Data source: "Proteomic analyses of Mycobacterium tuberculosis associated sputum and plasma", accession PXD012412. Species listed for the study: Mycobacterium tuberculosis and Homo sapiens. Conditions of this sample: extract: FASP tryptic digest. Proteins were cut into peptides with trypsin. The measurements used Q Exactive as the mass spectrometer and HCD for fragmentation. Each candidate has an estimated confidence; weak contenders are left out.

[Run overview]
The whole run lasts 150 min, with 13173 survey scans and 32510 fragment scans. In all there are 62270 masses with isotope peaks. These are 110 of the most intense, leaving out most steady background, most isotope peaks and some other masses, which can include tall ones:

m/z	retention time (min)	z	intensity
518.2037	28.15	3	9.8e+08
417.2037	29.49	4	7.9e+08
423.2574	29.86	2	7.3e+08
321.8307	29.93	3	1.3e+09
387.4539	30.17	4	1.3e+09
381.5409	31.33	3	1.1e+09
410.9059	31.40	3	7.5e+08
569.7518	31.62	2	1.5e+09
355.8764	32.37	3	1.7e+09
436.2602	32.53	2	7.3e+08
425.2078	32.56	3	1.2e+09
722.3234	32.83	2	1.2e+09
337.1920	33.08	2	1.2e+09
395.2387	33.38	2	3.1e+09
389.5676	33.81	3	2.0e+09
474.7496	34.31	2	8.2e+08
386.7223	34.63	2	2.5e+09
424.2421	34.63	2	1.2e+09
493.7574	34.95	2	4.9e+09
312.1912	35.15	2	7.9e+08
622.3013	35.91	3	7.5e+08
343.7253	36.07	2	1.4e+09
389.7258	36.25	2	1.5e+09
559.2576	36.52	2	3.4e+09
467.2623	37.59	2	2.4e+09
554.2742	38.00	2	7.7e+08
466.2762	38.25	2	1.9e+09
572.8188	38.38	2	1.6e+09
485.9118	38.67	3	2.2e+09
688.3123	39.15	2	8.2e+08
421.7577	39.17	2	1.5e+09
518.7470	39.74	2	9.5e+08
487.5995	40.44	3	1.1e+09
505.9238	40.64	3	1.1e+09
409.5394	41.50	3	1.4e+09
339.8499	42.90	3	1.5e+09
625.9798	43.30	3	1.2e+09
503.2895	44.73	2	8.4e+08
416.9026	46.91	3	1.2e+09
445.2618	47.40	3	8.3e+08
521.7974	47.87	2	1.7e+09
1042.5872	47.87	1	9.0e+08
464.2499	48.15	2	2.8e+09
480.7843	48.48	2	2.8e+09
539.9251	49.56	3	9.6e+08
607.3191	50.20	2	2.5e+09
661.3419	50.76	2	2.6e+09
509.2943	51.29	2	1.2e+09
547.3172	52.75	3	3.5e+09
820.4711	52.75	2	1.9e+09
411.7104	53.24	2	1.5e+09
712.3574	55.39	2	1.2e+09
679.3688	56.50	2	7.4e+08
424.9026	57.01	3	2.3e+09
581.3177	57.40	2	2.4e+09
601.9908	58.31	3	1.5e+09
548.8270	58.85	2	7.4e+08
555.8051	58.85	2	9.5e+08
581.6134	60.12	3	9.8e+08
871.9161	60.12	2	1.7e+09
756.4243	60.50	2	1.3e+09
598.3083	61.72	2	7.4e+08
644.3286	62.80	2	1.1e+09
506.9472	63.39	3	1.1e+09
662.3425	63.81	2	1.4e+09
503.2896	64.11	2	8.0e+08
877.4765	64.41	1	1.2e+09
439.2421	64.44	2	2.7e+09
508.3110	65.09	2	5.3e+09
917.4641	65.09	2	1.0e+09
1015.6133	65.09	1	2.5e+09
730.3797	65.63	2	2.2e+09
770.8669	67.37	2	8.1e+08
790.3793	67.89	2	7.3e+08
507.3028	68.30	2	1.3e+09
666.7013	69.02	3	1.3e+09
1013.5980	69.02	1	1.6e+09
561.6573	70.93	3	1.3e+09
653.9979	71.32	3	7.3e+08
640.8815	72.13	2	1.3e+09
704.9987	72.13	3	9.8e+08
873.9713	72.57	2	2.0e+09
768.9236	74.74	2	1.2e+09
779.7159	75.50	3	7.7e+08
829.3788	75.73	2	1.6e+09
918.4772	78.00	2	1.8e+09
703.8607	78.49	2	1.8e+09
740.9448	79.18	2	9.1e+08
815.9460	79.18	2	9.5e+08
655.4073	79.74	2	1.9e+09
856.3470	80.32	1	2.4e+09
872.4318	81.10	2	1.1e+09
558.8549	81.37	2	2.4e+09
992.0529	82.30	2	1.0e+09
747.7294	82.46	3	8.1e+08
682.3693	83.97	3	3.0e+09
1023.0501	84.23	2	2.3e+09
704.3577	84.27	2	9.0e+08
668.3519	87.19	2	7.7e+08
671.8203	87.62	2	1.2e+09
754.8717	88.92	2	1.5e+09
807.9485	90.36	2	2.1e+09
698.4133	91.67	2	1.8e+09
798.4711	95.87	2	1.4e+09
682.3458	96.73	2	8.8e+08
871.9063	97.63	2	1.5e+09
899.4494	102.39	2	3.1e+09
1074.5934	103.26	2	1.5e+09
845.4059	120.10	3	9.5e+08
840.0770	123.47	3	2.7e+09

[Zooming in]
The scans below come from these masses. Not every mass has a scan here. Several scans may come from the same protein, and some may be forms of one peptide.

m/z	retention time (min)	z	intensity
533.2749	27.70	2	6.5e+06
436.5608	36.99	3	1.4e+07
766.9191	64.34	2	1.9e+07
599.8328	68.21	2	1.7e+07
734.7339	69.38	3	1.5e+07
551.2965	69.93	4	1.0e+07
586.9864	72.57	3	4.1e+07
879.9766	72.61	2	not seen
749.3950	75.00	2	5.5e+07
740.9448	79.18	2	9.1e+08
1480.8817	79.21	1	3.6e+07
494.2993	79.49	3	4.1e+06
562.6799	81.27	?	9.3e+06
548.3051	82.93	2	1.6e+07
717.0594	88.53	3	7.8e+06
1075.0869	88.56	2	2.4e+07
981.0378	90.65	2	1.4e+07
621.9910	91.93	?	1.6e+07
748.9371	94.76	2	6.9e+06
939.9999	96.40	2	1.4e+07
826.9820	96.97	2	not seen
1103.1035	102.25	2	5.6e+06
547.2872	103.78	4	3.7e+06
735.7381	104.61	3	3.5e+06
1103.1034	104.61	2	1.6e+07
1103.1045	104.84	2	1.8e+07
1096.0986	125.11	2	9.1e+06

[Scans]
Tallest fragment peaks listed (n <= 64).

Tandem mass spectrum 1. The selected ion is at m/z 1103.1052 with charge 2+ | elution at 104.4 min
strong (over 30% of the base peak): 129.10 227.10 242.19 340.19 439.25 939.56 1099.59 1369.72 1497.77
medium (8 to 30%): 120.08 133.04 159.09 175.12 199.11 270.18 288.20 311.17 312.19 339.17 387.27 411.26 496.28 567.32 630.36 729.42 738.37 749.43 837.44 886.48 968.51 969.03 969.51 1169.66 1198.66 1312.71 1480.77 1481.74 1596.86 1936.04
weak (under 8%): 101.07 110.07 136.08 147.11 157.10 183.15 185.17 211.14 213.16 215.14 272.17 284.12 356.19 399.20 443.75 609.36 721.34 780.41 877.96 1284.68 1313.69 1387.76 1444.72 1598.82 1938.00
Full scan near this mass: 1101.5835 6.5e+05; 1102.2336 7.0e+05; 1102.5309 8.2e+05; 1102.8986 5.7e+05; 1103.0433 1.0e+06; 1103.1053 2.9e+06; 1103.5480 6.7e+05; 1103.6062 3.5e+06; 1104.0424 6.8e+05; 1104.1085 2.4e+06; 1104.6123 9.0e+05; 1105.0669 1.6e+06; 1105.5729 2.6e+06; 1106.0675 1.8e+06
Best match: [Carbamidomethyl]-VLPELVQGNVC[Carbamidomethyl]PLVNEVLR [likely, 80%]; alternatively none of these [long shot, 20%]
Protein: BPI fold-containing family A member 1 (BPIFA1, Q9NP55), if the peptide is right
Explained peaks: internal LPE = 340.19 | a2 = 242.19 | a1 = 129.10 | internal PE = 227.10 | y8 = 939.56 | y9 = 1099.59 | y12 = 1369.72 | internal PELV = 439.25 | y13 = 1497.77 | b2 = 270.18 | y1 = 175.12 | y5 = 630.36 | internal PELVQ = 567.32 | y10 = 1198.66 | y14 = 1596.86 | y17 = 1936.04 | b4 = 496.28 | y13-17 = 1480.77 | internal PE-28 = 199.11 | y11 = 1312.71 | y17^2+ = 968.51 | y6 = 729.42 | y3 = 387.27 | y2 = 288.20 | imm. C(cam) = 133.04 | internal LP = 211.14 | internal LV = 213.16 | internal LP-28 = 183.15 | imm. Q = 101.07 | b1 = 157.10 | internal VQGN = 399.20 | internal LV-28 = 185.17 | b5 = 609.36

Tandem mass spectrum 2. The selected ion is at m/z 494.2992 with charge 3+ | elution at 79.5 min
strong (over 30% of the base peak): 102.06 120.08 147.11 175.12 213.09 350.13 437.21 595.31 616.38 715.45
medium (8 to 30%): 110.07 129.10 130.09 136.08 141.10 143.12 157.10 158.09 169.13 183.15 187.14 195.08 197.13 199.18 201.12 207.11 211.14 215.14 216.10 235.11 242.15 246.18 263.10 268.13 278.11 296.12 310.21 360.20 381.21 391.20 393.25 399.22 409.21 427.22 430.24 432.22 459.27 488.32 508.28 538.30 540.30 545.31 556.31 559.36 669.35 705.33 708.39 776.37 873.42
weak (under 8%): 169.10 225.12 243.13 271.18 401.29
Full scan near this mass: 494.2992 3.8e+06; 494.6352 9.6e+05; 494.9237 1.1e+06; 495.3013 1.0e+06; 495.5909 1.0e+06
Best match: LQVNTPLVGASLLR [near certain, 99%]
Protein: BPI fold-containing family A member 1 (BPIFA1, Q9NP55)
Explained peaks: y6 = 616.38 | y7 = 715.45 | y1 = 175.12 | b2 = 242.15 | b5 = 556.31 | y4 = 488.32 | y5 = 559.36 | internal GAS = 216.10 | internal PLV = 310.21 | b5-18 = 538.30 | y1-17 = 158.09 | b2-17 = 225.12 | y2-17 = 271.18 | y3 = 401.29

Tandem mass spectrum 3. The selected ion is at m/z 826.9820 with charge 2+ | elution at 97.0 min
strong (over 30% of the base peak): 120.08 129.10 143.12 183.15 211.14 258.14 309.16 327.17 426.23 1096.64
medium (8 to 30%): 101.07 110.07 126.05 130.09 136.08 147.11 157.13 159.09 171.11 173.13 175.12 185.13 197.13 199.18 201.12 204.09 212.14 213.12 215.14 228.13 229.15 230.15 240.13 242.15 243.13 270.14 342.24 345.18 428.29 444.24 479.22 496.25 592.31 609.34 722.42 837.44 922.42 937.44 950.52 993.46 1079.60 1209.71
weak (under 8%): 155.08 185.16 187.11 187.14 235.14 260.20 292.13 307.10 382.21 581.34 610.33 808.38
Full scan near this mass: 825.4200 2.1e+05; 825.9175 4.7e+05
Best match: [Carbamidomethyl]-VTSVIPGLNNIIDIK [toss-up, 40%]; alternatively none of these [toss-up, 60%]
Protein: BPI fold-containing family A member 1 (BPIFA1, Q9NP55), if the peptide is right
Explained peaks: a1 = 129.10 | b3-18 = 327.17 | b4-18 = 426.23 | y10 = 1096.64 | b2 = 258.14 | internal GL-28 = 143.12 | internal IP-28 = 183.15 | internal IP = 211.14 | b2-18 = 240.13 | internal PGLNNI = 609.34 | internal GL = 171.11 | y1 = 147.11 | a2 = 230.15 | b4 = 444.24 | b3 = 345.18 | y1-17 = 130.09 | y11 = 1209.71 | internal LN = 228.13 | y10-17 = 1079.60 | internal PGLN = 382.21 | internal PG = 155.08 | internal SV = 187.11 | y2 = 260.20

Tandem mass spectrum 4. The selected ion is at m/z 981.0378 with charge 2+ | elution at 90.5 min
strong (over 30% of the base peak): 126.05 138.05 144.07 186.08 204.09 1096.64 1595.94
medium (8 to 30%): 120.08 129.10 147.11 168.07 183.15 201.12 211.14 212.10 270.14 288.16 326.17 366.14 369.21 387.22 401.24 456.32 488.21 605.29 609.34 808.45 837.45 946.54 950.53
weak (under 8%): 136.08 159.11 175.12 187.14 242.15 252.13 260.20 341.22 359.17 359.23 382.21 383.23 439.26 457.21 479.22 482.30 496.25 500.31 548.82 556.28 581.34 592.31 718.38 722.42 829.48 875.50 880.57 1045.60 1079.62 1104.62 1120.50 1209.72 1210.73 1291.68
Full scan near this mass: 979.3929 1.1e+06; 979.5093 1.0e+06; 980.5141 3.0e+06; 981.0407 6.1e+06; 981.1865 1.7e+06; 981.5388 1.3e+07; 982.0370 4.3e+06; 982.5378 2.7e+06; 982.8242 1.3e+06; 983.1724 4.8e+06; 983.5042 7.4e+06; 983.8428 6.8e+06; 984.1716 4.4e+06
Best match: VTSVIPGLNNIIDIK with O-linked sugar of composition HexNAc1Hex1 (+365.132 Da); the site is not settled [very likely, 90%]
Protein: BPI fold-containing family A member 1 (BPIFA1, Q9NP55)
Explained peaks: oxonium HexNAc = 204.09 | oxonium HexNAc-H2O = 186.08 | y10 = 1096.64 | oxonium HexNAc fragment = 138.05 | oxonium HexNAc fragment = 144.07 | Y0 = 1595.94 | oxonium HexHexNAc = 366.14 | oxonium HexNAc-2H2O = 168.07 | b3-18 = 270.14 | b4-18 = 369.21 | internal IP-28 = 183.15 | internal PGLNNI = 609.34 | internal IP = 211.14 | b4 = 387.22 | b2 = 201.12 | b3 = 288.16 | y1 = 147.11 | internal TSVI = 401.24 | y1-18 = 129.10 | y10^2+ = 548.82 | internal PGLNN = 496.25 | b5-18 = 482.30 | y11 isotope = 1210.73 | y10-17 = 1079.62 | internal PGLN = 382.21 | internal NII = 341.22 | y11 = 1209.72 | y2 = 260.20 | y7 = 829.48 | b5 = 500.31 | a4 = 359.23

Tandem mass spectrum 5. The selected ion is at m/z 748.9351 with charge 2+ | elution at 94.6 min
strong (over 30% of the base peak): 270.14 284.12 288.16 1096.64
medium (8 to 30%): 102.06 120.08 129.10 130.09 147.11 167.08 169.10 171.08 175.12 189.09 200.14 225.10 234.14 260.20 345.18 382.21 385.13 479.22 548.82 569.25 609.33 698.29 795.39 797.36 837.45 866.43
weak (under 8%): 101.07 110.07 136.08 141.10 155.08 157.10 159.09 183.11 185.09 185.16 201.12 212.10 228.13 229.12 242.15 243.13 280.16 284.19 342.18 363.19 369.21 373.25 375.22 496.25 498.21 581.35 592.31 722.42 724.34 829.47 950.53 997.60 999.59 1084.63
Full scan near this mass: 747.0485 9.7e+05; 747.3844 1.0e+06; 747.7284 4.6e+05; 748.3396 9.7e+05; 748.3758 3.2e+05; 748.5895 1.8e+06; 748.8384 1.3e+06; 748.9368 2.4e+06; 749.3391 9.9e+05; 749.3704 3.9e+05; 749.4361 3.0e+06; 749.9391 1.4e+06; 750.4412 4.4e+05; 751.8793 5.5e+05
Best match: TSVIPGLNNIIDIK [near certain, 99%]
Protein: BPI fold-containing family A member 1 (BPIFA1, Q9NP55)
Explained peaks: b3-18 = 270.14 | b3 = 288.16 | y10 = 1096.64 | internal PGLNNI = 609.33 | y1-18 = 129.10 | b2 = 189.09 | y10^2+ = 548.82 | y2 = 260.20 | y1 = 147.11 | b2-18 = 171.08 | y1-17 = 130.09 | internal PGLN = 382.21 | y9 = 999.59 | internal PGLNN = 496.25 | y7 = 829.47 | y3 = 375.22 | internal LNN = 342.18

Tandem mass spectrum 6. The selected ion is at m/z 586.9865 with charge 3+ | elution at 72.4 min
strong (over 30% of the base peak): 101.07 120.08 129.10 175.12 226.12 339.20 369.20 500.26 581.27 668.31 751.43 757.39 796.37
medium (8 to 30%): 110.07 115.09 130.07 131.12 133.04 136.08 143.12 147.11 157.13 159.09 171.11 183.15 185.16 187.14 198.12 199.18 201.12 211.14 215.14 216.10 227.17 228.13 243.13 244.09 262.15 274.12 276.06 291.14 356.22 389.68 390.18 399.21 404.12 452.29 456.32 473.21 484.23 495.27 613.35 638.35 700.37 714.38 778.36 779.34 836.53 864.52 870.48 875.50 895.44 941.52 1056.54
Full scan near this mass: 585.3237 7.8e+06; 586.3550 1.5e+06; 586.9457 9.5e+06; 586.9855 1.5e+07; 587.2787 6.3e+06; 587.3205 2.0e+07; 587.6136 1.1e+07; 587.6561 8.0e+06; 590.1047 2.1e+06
Best match: PQLLELGLVQSPDGHR [near certain, 99%]
Protein: BPI fold-containing family A member 1 (BPIFA1, Q9NP55)
Explained peaks: y3 = 369.20 | y6 = 668.31 | y7 = 796.37 | b2 = 226.12 | y1 = 175.12 | b3 = 339.20 | b7 = 751.43 | imm. Q = 101.07 | y7-17 = 779.34 | y8 = 895.44 | y5^2+ = 291.14 | b8 = 864.52 | internal LE = 243.13 | b4 = 452.29 | imm. H = 110.07 | internal VQ = 228.13 | y4 = 484.23 | y7-18 = 778.36 | internal LL-28 = 199.18 | y7-17^2+ = 390.18 | a8 = 836.53 | internal LL = 227.17 | internal LG-28 = 143.12 | internal LG = 171.11 | internal QS = 216.10 | internal LLE = 356.22 | y7-18^2+ = 389.68 | a2 = 198.12 | internal LE-28 = 215.14

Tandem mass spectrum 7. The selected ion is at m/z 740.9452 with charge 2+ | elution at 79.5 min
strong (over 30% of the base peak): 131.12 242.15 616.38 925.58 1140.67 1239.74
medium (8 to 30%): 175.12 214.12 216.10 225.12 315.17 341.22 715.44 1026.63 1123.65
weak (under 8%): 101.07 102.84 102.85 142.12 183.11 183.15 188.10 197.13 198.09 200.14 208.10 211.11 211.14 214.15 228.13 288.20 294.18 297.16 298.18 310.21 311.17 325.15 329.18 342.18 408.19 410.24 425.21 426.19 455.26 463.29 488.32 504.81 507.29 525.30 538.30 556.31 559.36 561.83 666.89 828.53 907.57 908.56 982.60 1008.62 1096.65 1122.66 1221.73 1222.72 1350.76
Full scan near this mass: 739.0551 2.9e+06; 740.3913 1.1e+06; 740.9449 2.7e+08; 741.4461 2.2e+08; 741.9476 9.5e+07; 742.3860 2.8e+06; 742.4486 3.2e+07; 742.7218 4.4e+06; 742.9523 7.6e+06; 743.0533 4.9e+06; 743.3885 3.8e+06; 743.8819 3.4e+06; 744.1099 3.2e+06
Same neutral mass as scan 2, in a different charge state and at about the same time. The peaks in common include that scan's b2, b5, y1, y4, y5, y6 and y7.
Best match: LQVNTPLVGASLLR [near certain, 99%]
Protein: BPI fold-containing family A member 1 (BPIFA1, Q9NP55)
Explained peaks: y9 = 925.58 | b2 = 242.15 | y12 = 1239.74 | y11 = 1140.67 | y6 = 616.38 | b2-17 = 225.12 | y10 = 1026.63 | y7 = 715.44 | b3 = 341.22 | y1 = 175.12 | internal NT = 216.10 | internal VNT = 315.17 | y11-17 = 1123.65 | internal VN = 214.12 | y8 = 828.53 | y12-17 = 1222.72 | y11-18 = 1122.66 | y10-18^2+ = 504.81 | internal PL = 211.14 | internal VNT-18 = 297.16 | a2 = 214.15 | y9^2+ = 463.29 | internal QV-28 = 200.14 | internal PL-28 = 183.15 | y4 = 488.32 | y12-18 = 1221.73 | internal QV = 228.13 | y9-17 = 908.56 | y5 = 559.36 | y11-18^2+ = 561.83 | internal PLV = 310.21 | b5 = 556.31 | internal GASL = 329.18 | internal NT-18 = 198.09 | imm. Q = 101.07 | internal PLVGAS = 525.30 | b4 = 455.26 | internal QVN = 342.18 | y2 = 288.20 | b5-18 = 538.30 | y10-18 = 1008.62 | internal NT-28 = 188.10 | y9-18 = 907.57 | y13-17 = 1350.76

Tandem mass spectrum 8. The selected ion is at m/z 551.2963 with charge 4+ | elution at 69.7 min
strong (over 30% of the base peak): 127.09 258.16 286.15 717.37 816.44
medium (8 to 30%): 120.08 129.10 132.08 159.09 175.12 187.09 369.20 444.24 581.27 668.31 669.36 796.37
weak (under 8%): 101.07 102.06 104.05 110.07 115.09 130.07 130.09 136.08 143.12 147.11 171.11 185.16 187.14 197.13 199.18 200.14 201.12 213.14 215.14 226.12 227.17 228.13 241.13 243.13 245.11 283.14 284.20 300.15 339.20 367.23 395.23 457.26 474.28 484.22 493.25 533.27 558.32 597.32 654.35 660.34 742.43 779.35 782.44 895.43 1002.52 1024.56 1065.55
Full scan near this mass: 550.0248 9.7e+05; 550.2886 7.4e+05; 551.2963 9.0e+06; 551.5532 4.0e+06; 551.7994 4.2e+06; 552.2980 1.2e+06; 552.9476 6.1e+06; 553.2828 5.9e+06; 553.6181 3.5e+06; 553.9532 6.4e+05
Relative to scan 6, this peptide measures about 443.22 Da heavier. The peaks in common include that scan's y1, y3, y4, y6, y7 and y8.
Best match: KVTDPQLLELGLVQSPDGHR [very likely, 90%]
Protein: BPI fold-containing family A member 1 (BPIFA1, Q9NP55)
Explained peaks: y1 = 175.12 | y6 = 668.31 | y7 = 796.37 | b6 = 669.36 | y3 = 369.20 | y5 = 581.27 | b4 = 444.24 | b7 = 782.44 | y8 = 895.43 | imm. Q = 101.07 | imm. H = 110.07 | y7-17 = 779.35 | y10 = 1065.55 | imm. E = 102.06 | y10^2+ = 533.27 | y12^2+ = 654.35 | b9 = 1024.56 | y4 = 484.22

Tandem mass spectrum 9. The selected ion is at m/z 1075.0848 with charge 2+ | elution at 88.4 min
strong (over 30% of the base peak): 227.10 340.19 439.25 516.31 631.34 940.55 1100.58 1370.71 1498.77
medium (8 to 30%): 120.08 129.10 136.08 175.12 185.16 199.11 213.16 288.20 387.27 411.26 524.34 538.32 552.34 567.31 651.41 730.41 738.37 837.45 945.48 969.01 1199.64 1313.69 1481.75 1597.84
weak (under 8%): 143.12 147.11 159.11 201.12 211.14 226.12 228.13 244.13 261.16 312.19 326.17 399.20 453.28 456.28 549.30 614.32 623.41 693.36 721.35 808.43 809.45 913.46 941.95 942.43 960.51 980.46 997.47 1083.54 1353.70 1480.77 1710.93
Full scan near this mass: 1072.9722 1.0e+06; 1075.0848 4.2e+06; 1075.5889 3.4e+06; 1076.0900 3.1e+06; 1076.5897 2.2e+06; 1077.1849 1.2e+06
Best match: VLPELVQGNVC[Carbamidomethyl]PLVN[Deamidated]EVLR [near certain, 99%]
Protein: BPI fold-containing family A member 1 (BPIFA1, Q9NP55)
Explained peaks: internal LPE = 340.19 | y4 = 516.31 | internal PE = 227.10 | y5 = 631.34 | y8 = 940.55 | b4 = 439.25 | y12 = 1370.71 | y9 = 1100.58 | y13 = 1498.77 | y1 = 175.12 | a4 = 411.26 | b5 = 552.34 | y13-17 = 1481.75 | internal PELVQ = 567.31 | internal PE-28 = 199.11 | y14 = 1597.84 | y10 = 1199.64 | a2 = 185.16 | y11 = 1313.69 | y6 = 730.41 | y3 = 387.27 | b6 = 651.41 | b2 = 213.16 | a5 = 524.34 | y17^2+ = 969.01 | y2 = 288.20 | y17-17^2+ = 960.51 | internal VQGN = 399.20 | internal VQ = 228.13 | y13-18 = 1480.77 | a6 = 623.41 | y5-17 = 614.32 | y9-17 = 1083.54 | internal LP = 211.14 | y15 = 1710.93

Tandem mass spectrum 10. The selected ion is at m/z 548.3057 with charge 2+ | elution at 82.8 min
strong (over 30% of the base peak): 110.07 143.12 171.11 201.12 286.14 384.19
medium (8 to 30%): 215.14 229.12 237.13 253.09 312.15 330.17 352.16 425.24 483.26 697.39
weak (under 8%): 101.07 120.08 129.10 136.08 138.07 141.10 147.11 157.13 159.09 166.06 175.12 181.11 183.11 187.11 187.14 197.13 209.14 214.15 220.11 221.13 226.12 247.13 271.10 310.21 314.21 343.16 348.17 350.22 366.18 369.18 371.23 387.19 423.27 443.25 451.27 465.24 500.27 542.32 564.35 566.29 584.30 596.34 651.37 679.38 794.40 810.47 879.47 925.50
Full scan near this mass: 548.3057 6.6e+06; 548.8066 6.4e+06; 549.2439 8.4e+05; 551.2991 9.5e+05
Best match: GLDITLVHDI [near certain, 99%]
Protein: BPI fold-containing family A member 1 (BPIFA1, Q9NP55)
Explained peaks: a2 = 143.12 | y3 = 384.19 | b2 = 171.11 | b3 = 286.14 | imm. H = 110.07 | internal HD = 253.09 | y6 = 697.39 | internal VH = 237.13 | y4 = 483.26 | y2-18 = 229.12 | internal VHD = 352.16 | internal DIT-18 = 312.15 | internal DIT = 330.17 | internal IT = 215.14 | internal IT-28 = 187.14 | internal TLVH = 451.27 | y8 = 925.50 | y5 = 596.34 | y6-18 = 679.38 | internal LVH = 350.22 | internal LDIT = 443.25 | y4-18 = 465.24 | y7 = 810.47 | internal VH-28 = 209.14 | y3-18 = 366.18 | y2 = 247.13 | internal IT-18 = 197.13 | internal TLV = 314.21 | b5 = 500.27

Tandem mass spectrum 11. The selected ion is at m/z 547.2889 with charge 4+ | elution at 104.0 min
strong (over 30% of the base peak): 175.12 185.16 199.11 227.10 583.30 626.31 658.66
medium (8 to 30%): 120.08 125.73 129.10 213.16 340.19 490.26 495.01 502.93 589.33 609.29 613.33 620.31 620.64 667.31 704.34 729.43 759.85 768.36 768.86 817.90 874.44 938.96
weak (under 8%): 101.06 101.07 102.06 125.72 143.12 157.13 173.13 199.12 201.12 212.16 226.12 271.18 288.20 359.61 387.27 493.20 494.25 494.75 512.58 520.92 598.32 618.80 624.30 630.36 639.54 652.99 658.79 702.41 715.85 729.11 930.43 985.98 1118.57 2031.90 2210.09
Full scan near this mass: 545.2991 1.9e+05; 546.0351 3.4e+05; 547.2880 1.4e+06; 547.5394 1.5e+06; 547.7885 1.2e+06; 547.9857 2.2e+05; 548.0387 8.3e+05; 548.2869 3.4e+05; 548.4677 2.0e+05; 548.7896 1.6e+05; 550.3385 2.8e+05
Best match: no peptide assigned

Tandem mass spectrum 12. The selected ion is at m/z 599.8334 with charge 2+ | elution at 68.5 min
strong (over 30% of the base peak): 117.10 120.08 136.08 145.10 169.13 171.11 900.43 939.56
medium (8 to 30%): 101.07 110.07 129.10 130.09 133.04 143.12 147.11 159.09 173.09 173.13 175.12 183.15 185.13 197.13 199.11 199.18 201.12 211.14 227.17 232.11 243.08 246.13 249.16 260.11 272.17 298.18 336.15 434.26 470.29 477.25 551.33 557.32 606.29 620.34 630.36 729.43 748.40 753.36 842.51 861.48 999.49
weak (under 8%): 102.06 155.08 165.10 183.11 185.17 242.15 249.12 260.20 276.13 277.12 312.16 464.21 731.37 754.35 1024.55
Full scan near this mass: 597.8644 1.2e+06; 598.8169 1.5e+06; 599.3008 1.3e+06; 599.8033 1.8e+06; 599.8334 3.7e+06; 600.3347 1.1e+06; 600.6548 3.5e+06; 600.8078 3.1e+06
Best match: VC[Carbamidomethyl]PLVNEVLR [near certain, 99%]
Protein: BPI fold-containing family A member 1 (BPIFA1, Q9NP55)
Explained peaks: y8 = 939.56 | y6 = 729.43 | y1 = 175.12 | b2 = 260.11 | y5 = 630.36 | y7 = 842.51 | y8^2+ = 470.29 | imm. C(cam) = 133.04 | a2 = 232.11 | imm. E = 102.06 | b9 = 1024.55

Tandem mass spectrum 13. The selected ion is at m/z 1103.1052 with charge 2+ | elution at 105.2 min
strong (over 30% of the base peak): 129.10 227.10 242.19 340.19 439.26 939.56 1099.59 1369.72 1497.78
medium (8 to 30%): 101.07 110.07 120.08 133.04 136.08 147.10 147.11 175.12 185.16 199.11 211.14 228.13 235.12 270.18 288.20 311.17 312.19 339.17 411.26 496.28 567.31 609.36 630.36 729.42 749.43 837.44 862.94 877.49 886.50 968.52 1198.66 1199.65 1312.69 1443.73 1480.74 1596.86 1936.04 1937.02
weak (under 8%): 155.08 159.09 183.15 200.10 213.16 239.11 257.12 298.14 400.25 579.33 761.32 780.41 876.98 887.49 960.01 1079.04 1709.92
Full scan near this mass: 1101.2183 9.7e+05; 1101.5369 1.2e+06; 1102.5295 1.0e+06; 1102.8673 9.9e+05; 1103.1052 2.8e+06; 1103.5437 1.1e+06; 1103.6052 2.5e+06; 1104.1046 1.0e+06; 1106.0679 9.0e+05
Compared with scan 9, this peptide measures about 56.04 Da heavier. Shared peaks include that scan's y1 and y2. Shifted by that mass: that scan's y11 to 1369.72 (y12 here).
Best match: [Carbamidomethyl]-VLPELVQGNVC[Carbamidomethyl]PLVNEVLR [toss-up, 50%]; alternatively none of these [toss-up, 50%]
Protein: BPI fold-containing family A member 1 (BPIFA1, Q9NP55), if the peptide is right
Explained peaks: internal LPE = 340.19 | a2 = 242.19 | a1 = 129.10 | internal PE = 227.10 | y9 = 1099.59 | y12 = 1369.72 | y8 = 939.56 | internal PELV = 439.26 | y13 = 1497.78 | y14 = 1596.86 | y5 = 630.36 | b2 = 270.18 | y1 = 175.12 | y10 = 1198.66 | y17^2+ = 968.52 | internal PELVQ = 567.31 | y11 = 1312.69 | y17 = 1936.04 | y13-17 = 1480.74 | internal PE-28 = 199.11 | b5 = 609.36 | imm. C(cam) = 133.04 | y6 = 729.42 | imm. Q = 101.07 | internal LP = 211.14 | y2 = 288.20 | b4 = 496.28 | internal VQ = 228.13 | internal LV-28 = 185.16 | y15 = 1709.92 | internal LV = 213.16 | internal LP-28 = 183.15 | y17-17^2+ = 960.01

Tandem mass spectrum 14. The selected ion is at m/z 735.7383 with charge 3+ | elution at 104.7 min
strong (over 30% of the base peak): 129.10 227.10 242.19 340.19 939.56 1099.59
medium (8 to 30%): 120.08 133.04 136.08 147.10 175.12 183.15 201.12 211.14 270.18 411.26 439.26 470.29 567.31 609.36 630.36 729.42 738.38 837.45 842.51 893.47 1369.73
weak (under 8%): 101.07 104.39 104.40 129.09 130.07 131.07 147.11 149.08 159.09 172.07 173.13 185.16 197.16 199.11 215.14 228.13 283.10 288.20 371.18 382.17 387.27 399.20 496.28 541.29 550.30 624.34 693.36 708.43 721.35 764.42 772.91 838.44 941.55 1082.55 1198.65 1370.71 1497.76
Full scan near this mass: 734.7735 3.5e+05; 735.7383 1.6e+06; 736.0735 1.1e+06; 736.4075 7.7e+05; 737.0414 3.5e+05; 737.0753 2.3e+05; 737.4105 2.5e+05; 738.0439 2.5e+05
Relative to scan 9, this peptide measures about 56.04 Da heavier. Recurring here: that scan's y1, y2 and y3. Shifted by that mass: that scan's y11 to 1369.73 (y12 here).
Best match: [Carbamidomethyl]-VLPELVQGNVC[Carbamidomethyl]PLVNEVLR [likely, 70%]; alternatively none of these [long shot, 30%]
Protein: BPI fold-containing family A member 1 (BPIFA1, Q9NP55), if the peptide is right
Explained peaks: y8 = 939.56 | a1 = 129.10 | a2 = 242.19 | internal LPE = 340.19 | y9 = 1099.59 | internal PE = 227.10 | internal PELV = 439.26 | b2 = 270.18 | y6 = 729.42 | y1 = 175.12 | y5 = 630.36 | imm. C(cam) = 133.04 | y8^2+ = 470.29 | y7 = 842.51 | internal PELVQ = 567.31 | internal LP-28 = 183.15 | internal LP = 211.14 | y12 = 1369.73 | b5 = 609.36 | y3 = 387.27 | y2 = 288.20 | internal PE-28 = 199.11 | imm. Q = 101.07 | y9-18^2+ = 541.29 | internal C[Carbamidomethyl]PL = 371.18 | internal GN = 172.07 | internal VQ = 228.13 | y9^2+ = 550.30 | internal VQGN = 399.20 | internal PELVQG = 624.34 | b6 = 708.43 | b4 = 496.28

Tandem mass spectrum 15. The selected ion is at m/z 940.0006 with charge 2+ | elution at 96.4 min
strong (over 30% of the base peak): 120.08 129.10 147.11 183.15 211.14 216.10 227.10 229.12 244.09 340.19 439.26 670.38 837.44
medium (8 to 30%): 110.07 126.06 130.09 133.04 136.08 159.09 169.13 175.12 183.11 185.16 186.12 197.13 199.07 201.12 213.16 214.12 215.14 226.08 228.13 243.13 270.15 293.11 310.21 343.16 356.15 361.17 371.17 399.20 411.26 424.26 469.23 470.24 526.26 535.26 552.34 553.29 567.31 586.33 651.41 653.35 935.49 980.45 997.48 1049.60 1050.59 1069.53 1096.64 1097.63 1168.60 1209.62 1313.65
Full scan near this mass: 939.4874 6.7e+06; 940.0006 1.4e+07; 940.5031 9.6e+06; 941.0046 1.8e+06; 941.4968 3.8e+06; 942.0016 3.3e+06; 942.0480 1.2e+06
Relative to scan 9, this peptide measures about 270.17 Da lighter. Shared peaks include that scan's b2, b4, b5 and b6. Shifted by that mass: scan 9's y5 to 361.17 (y3 here), y8 to 670.38 (y6 here).
Best match: VLPELVQGNVC[Carbamidomethyl]PLVNEV [near certain, 99%]
Protein: BPI fold-containing family A member 1 (BPIFA1, Q9NP55)
Explained peaks: internal LPE = 340.19 | b4 = 439.26 | y2-18 = 229.12 | y6 = 670.38 | internal C[Carbamidomethyl]PL = 371.17 | b6 = 651.41 | b3 = 310.21 | imm. C(cam) = 133.04 | internal PELVQ = 567.31 | y3-18 = 343.16 | a2 = 185.16 | y3 = 361.17 | b5 = 552.34 | b2 = 213.16 | internal VC[Carbamidomethyl]PL = 470.24 | b10 = 1049.60 | y6-17 = 653.35 | internal PLVN = 424.26 | internal VQGN = 399.20 | a4 = 411.26 | b11 = 1209.62

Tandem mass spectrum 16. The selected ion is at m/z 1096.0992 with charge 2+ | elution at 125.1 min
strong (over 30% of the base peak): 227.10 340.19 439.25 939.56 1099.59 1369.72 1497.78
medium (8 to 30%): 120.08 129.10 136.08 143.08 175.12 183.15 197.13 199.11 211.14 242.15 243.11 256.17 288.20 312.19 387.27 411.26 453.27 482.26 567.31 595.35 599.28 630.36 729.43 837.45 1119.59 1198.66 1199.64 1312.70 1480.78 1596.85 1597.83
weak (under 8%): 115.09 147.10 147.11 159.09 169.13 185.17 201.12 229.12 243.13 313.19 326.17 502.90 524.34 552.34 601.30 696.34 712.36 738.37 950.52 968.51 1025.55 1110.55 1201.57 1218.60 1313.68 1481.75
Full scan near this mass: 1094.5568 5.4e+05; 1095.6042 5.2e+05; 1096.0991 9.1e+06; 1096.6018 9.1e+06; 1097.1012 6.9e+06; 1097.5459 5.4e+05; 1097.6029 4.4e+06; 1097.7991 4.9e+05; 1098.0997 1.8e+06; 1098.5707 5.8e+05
Relative to scan 9, the neutral mass is about 42.03 Da heavier. Shared peaks include scan 9's y1, y2 and y3.
Best match: [Carbamyl]-VLPELVQGNVC[Carbamidomethyl]PLVNEVLR [likely, 80%]; alternatively none of these [long shot, 20%]
Protein: BPI fold-containing family A member 1 (BPIFA1, Q9NP55), if the peptide is right
Explained peaks: internal LPE = 340.19 | internal PE = 227.10 | y12 = 1369.72 | y9 = 1099.59 | y8 = 939.56 | y13 = 1497.78 | internal PELV = 439.25 | y5 = 630.36 | y1 = 175.12 | y10 = 1198.66 | internal PE-28 = 199.11 | y14 = 1596.85 | y11 = 1312.70 | internal LP = 211.14 | b4 = 482.26 | internal PELVQ = 567.31 | b1 = 143.08 | y6 = 729.43 | internal LPEL = 453.27 | b5 = 595.35 | internal LP-28 = 183.15 | b2 = 256.17 | y2 = 288.20 | y3 = 387.27 | y17^2+ = 968.51 | internal EV-28 = 201.12 | internal EV = 229.12 | internal EL = 243.13 | a1 = 115.09

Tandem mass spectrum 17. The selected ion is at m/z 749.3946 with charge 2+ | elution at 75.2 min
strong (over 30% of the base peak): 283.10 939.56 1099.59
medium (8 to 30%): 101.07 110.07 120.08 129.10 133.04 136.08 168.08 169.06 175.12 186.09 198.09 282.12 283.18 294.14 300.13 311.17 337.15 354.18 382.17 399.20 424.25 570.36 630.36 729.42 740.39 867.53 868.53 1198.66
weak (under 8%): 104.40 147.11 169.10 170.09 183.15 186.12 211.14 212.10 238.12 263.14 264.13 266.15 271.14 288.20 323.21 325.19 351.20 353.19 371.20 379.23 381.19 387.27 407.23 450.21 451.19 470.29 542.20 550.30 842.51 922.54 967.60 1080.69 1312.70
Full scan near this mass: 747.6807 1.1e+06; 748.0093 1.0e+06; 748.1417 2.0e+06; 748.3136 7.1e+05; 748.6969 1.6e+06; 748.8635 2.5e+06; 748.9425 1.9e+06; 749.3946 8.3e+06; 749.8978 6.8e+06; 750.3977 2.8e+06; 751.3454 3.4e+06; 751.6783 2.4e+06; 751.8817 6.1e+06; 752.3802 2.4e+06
Relative to scan 12, the neutral mass is about 299.12 Da heavier. The peaks in common include that scan's y1, y5, y6, y7 and y8.
Best match: QGNVC[Carbamidomethyl]PLVNEVLR [near certain, 99%]
Protein: BPI fold-containing family A member 1 (BPIFA1, Q9NP55)
Explained peaks: y8 = 939.56 | y9 = 1099.59 | b3-17 = 283.10 | b4-17 = 382.17 | b3 = 300.13 | prec-18^2+ = 740.39 | y5 = 630.36 | b2 = 186.09 | y1 = 175.12 | y6 = 729.42 | internal PLVN = 424.25 | a1 = 101.07 | b4 = 399.20 | y10 = 1198.66 | b2-18 = 168.08 | b3-18 = 282.12 | imm. C(cam) = 133.04 | b2-17 = 169.06 | b4-18 = 381.19 | y7 = 842.51 | y3 = 387.27 | internal PL-28 = 183.15 | b5-17 = 542.20 | internal PL = 211.14 | a4 = 371.20 | y11 = 1312.70 | y2 = 288.20 | y8-17 = 922.54 | y9^2+ = 550.30 | internal GNV = 271.14

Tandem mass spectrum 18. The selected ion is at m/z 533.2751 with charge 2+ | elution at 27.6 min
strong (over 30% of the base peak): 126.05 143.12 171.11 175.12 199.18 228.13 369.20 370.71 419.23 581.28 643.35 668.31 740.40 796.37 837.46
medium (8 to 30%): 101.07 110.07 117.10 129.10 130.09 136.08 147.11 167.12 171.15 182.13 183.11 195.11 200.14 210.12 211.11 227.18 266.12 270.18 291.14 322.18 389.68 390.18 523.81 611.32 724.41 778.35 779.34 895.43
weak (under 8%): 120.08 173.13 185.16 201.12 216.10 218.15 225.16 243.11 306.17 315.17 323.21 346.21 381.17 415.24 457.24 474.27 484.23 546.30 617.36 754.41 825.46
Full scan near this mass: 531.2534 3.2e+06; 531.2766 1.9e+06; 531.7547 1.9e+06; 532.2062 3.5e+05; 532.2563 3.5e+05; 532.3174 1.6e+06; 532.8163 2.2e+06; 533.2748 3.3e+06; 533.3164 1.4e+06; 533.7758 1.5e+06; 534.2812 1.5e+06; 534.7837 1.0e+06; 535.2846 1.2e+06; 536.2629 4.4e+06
Relative to scan 6, the neutral mass is about 693.40 Da lighter. The peaks in common include that scan's y1, y3, y4, y5^2+, y6, y7 and y8. Moved by the same mass: scan 6's b8 to 171.11 (b2 here).
Best match: GLVQSPDGHR [near certain, 99%]
Protein: BPI fold-containing family A member 1 (BPIFA1, Q9NP55)
Explained peaks: y6 = 668.31 | y3 = 369.20 | y5 = 581.28 | y7 = 796.37 | a2 = 143.12 | b2 = 171.11 | y1 = 175.12 | imm. H = 110.07 | y7-17 = 779.34 | y8 = 895.43 | imm. Q = 101.07 | y7-18^2+ = 389.68 | y7-17^2+ = 390.18 | b3 = 270.18 | y5^2+ = 291.14 | y4 = 484.23 | internal VQS = 315.17

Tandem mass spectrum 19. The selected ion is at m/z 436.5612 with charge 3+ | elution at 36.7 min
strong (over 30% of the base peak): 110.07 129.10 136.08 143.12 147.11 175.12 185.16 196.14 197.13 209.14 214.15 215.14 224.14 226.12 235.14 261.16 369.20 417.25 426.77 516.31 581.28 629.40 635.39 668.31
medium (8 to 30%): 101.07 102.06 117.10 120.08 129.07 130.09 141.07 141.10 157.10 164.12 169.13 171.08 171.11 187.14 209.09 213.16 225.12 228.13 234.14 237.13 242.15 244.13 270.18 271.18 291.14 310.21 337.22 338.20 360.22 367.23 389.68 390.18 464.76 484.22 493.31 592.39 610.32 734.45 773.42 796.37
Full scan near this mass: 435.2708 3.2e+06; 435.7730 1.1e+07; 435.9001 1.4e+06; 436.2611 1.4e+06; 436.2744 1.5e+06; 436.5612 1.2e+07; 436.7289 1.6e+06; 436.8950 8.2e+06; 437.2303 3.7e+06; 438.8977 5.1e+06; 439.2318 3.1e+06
Against scan 18, this peptide measures about 242.13 Da heavier. Recurring here: that scan's y1, y3, y4, y5, y5^2+, y6 and y7.
Best match: ELGLVQSPDGHR [near certain, 99%]
Protein: BPI fold-containing family A member 1 (BPIFA1, Q9NP55)
Explained peaks: imm. H = 110.07 | y1 = 175.12 | y6 = 668.31 | y3 = 369.20 | y5 = 581.28 | a2 = 215.14 | b2-18 = 225.12 | y5^2+ = 291.14 | imm. Q = 101.07 | y7-17^2+ = 390.18 | y7 = 796.37 | y7-18^2+ = 389.68 | y4 = 484.22 | internal GLV = 270.18 | a1 = 102.06

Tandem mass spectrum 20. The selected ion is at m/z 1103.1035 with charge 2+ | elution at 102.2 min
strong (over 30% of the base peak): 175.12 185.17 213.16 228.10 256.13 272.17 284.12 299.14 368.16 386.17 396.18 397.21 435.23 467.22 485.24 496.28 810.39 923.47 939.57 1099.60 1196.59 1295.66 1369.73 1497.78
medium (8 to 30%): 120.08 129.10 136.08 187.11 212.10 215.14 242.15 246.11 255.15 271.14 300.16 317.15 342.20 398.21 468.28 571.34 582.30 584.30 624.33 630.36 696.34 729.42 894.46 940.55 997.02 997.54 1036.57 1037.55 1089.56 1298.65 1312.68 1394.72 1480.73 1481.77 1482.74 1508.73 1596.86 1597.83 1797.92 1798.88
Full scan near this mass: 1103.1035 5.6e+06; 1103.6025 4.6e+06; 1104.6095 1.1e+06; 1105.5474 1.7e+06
Relative to scan 9, the neutral mass is about 56.04 Da heavier. Recurring here: scan 9's b2 and y1. Moved by the same mass, divided by the ion's charge: that scan's y11 to 1369.73 (y12 here), y17^2+ to 997.02.
Best match: VLPE[Carbamidomethyl]LVQGNVC[Carbamidomethyl]PLVNEVLR [likely, 70%]; alternatively none of these [long shot, 30%]
Protein: BPI fold-containing family A member 1 (BPIFA1, Q9NP55), if the peptide is right
Explained peaks: y11-17 = 1295.66 | internal LPE[Carbamidomethyl] = 397.21 | b4 = 496.28 | y12 = 1369.73 | y9 = 1099.60 | y1 = 175.12 | y13 = 1497.78 | y8 = 939.57 | b2 = 213.16 | a2 = 185.17 | y5 = 630.36 | y14 = 1596.86 | internal EVL = 342.20 | y17^2+ = 997.02 | y11 = 1312.68 | y13-17 = 1480.73 | internal PE[Carbamidomethyl]LVQ = 624.33 | y6 = 729.42 | a4 = 468.28 | internal GNV = 271.14

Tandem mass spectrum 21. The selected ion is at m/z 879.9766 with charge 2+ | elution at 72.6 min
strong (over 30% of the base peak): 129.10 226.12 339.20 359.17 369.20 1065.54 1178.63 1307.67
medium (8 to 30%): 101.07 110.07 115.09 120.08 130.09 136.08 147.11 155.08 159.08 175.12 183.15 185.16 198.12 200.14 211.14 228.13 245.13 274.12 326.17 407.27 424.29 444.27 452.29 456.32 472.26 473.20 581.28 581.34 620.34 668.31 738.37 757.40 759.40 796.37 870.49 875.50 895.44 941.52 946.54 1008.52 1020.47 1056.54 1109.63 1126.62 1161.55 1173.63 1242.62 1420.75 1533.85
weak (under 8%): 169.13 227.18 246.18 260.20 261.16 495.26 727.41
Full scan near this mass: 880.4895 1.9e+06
Same neutral mass as scan 6, at another charge and at about the same time. Shared peaks include scan 6's b2, b3, b4, y1, y3, y6, y7 and y8.
Best match: PQLLELGLVQSPDGHR [near certain, 99%]
Protein: BPI fold-containing family A member 1 (BPIFA1, Q9NP55)
Explained peaks: b2 = 226.12 | b3 = 339.20 | y10 = 1065.54 | y3 = 369.20 | y11 = 1178.63 | y12 = 1307.67 | y8 = 895.44 | y7 = 796.37 | y13 = 1420.75 | y1 = 175.12 | y6 = 668.31 | b4 = 452.29 | y9 = 1008.52 | imm. Q = 101.07 | a2 = 198.12 | y14 = 1533.85 | internal VQ = 228.13 | y5 = 581.28 | internal VQ-28 = 200.14 | a4 = 424.29 | imm. H = 110.07 | internal LL = 227.18

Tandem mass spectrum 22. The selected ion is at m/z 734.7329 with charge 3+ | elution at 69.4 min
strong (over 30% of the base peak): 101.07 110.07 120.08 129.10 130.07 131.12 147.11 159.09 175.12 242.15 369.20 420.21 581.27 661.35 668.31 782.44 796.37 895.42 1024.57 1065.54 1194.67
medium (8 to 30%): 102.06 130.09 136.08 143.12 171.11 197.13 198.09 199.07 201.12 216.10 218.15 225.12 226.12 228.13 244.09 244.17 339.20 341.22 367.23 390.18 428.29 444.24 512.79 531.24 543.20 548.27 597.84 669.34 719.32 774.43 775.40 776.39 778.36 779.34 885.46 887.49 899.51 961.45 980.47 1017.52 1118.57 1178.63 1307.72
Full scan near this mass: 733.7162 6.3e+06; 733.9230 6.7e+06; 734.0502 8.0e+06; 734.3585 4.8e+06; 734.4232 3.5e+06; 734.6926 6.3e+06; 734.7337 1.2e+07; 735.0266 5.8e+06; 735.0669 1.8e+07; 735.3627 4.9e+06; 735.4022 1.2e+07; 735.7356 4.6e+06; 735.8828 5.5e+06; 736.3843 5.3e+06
The same neutral mass as scan 8, at another charge and at about the same time. Recurring here: that scan's b7, b9, y1, y3, y5, y6, y7 and y10.
Best match: KVTDPQLLELGLVQSPDGHR [near certain, 99%]
Protein: BPI fold-containing family A member 1 (BPIFA1, Q9NP55)
Explained peaks: y7 = 796.37 | y3 = 369.20 | y6 = 668.31 | internal QL = 242.15 | y5 = 581.27 | y1 = 175.12 | imm. Q = 101.07 | y10 = 1065.54 | b11 = 1194.67 | b7 = 782.44 | b9 = 1024.57 | imm. H = 110.07 | internal PQ = 226.12 | y7-17 = 779.34 | internal LG-28 = 143.12 | b4 = 444.24 | internal VQ = 228.13 | internal LG = 171.11 | internal PQL = 339.20 | y7-18 = 778.36 | imm. E = 102.06 | y7-17^2+ = 390.18 | b11^2+ = 597.84 | b9^2+ = 512.79 | internal VT = 201.12 | internal LVQ = 341.22 | y11 = 1178.63 | internal QS-18 = 198.09 | internal QS = 216.10

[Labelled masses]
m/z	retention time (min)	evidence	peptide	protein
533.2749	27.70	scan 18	GLVQSPDGHR	BPIFA1
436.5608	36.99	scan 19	ELGLVQSPDGHR	BPIFA1
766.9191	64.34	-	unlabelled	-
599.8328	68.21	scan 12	VC[Carbamidomethyl]PLVNEVLR	BPIFA1
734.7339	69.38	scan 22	KVTDPQLLELGLVQSPDGHR	BPIFA1
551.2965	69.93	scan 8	KVTDPQLLELGLVQSPDGHR	BPIFA1
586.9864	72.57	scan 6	PQLLELGLVQSPDGHR	BPIFA1
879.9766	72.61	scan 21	PQLLELGLVQSPDGHR	BPIFA1
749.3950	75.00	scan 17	QGNVC[Carbamidomethyl]PLVNEVLR	BPIFA1
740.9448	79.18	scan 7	LQVNTPLVGASLLR	BPIFA1
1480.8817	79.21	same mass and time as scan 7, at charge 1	LQVNTPLVGASLLR	BPIFA1
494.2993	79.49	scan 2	LQVNTPLVGASLLR	BPIFA1
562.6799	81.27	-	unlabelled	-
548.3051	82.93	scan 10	GLDITLVHDI	BPIFA1
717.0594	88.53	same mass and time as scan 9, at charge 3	VLPELVQGNVC[Carbamidomethyl]PLVN[Deamidated]EVLR	BPIFA1
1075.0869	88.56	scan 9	VLPELVQGNVC[Carbamidomethyl]PLVN[Deamidated]EVLR	BPIFA1
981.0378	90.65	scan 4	VTSVIPGLNNIIDIK, carrying O-linked sugar of composition HexNAc1Hex1 (+365.132 Da) at an undetermined site	BPIFA1
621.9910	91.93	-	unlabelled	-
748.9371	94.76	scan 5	TSVIPGLNNIIDIK	BPIFA1
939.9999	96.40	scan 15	VLPELVQGNVC[Carbamidomethyl]PLVNEV	BPIFA1
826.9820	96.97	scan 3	[Carbamidomethyl]-VTSVIPGLNNIIDIK (only a guess)	BPIFA1, if the peptide is right
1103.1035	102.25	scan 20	VLPE[Carbamidomethyl]LVQGNVC[Carbamidomethyl]PLVNEVLR (uncertain)	BPIFA1, if the peptide is right
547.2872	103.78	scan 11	unlabelled	-
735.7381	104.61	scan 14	[Carbamidomethyl]-VLPELVQGNVC[Carbamidomethyl]PLVNEVLR (uncertain)	BPIFA1, if the peptide is right
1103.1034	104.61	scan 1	[Carbamidomethyl]-VLPELVQGNVC[Carbamidomethyl]PLVNEVLR (uncertain)	BPIFA1, if the peptide is right
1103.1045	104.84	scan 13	[Carbamidomethyl]-VLPELVQGNVC[Carbamidomethyl]PLVNEVLR (uncertain)	BPIFA1, if the peptide is right
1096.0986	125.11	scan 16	[Carbamyl]-VLPELVQGNVC[Carbamidomethyl]PLVNEVLR (uncertain)	BPIFA1, if the peptide is right

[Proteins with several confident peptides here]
- Scans 2, 4, 5, 6, 7, 8, 9, 10, 12, 15, 17, 18, 19, 21 and 22: 12 peptides of BPI fold-containing family A member 1 (BPIFA1, Q9NP55). These scans cover residues 95-128, 139-152 and 214-242 of its 256 residues. Scans 1, 3, 13, 14, 16 and 20 may belong here too.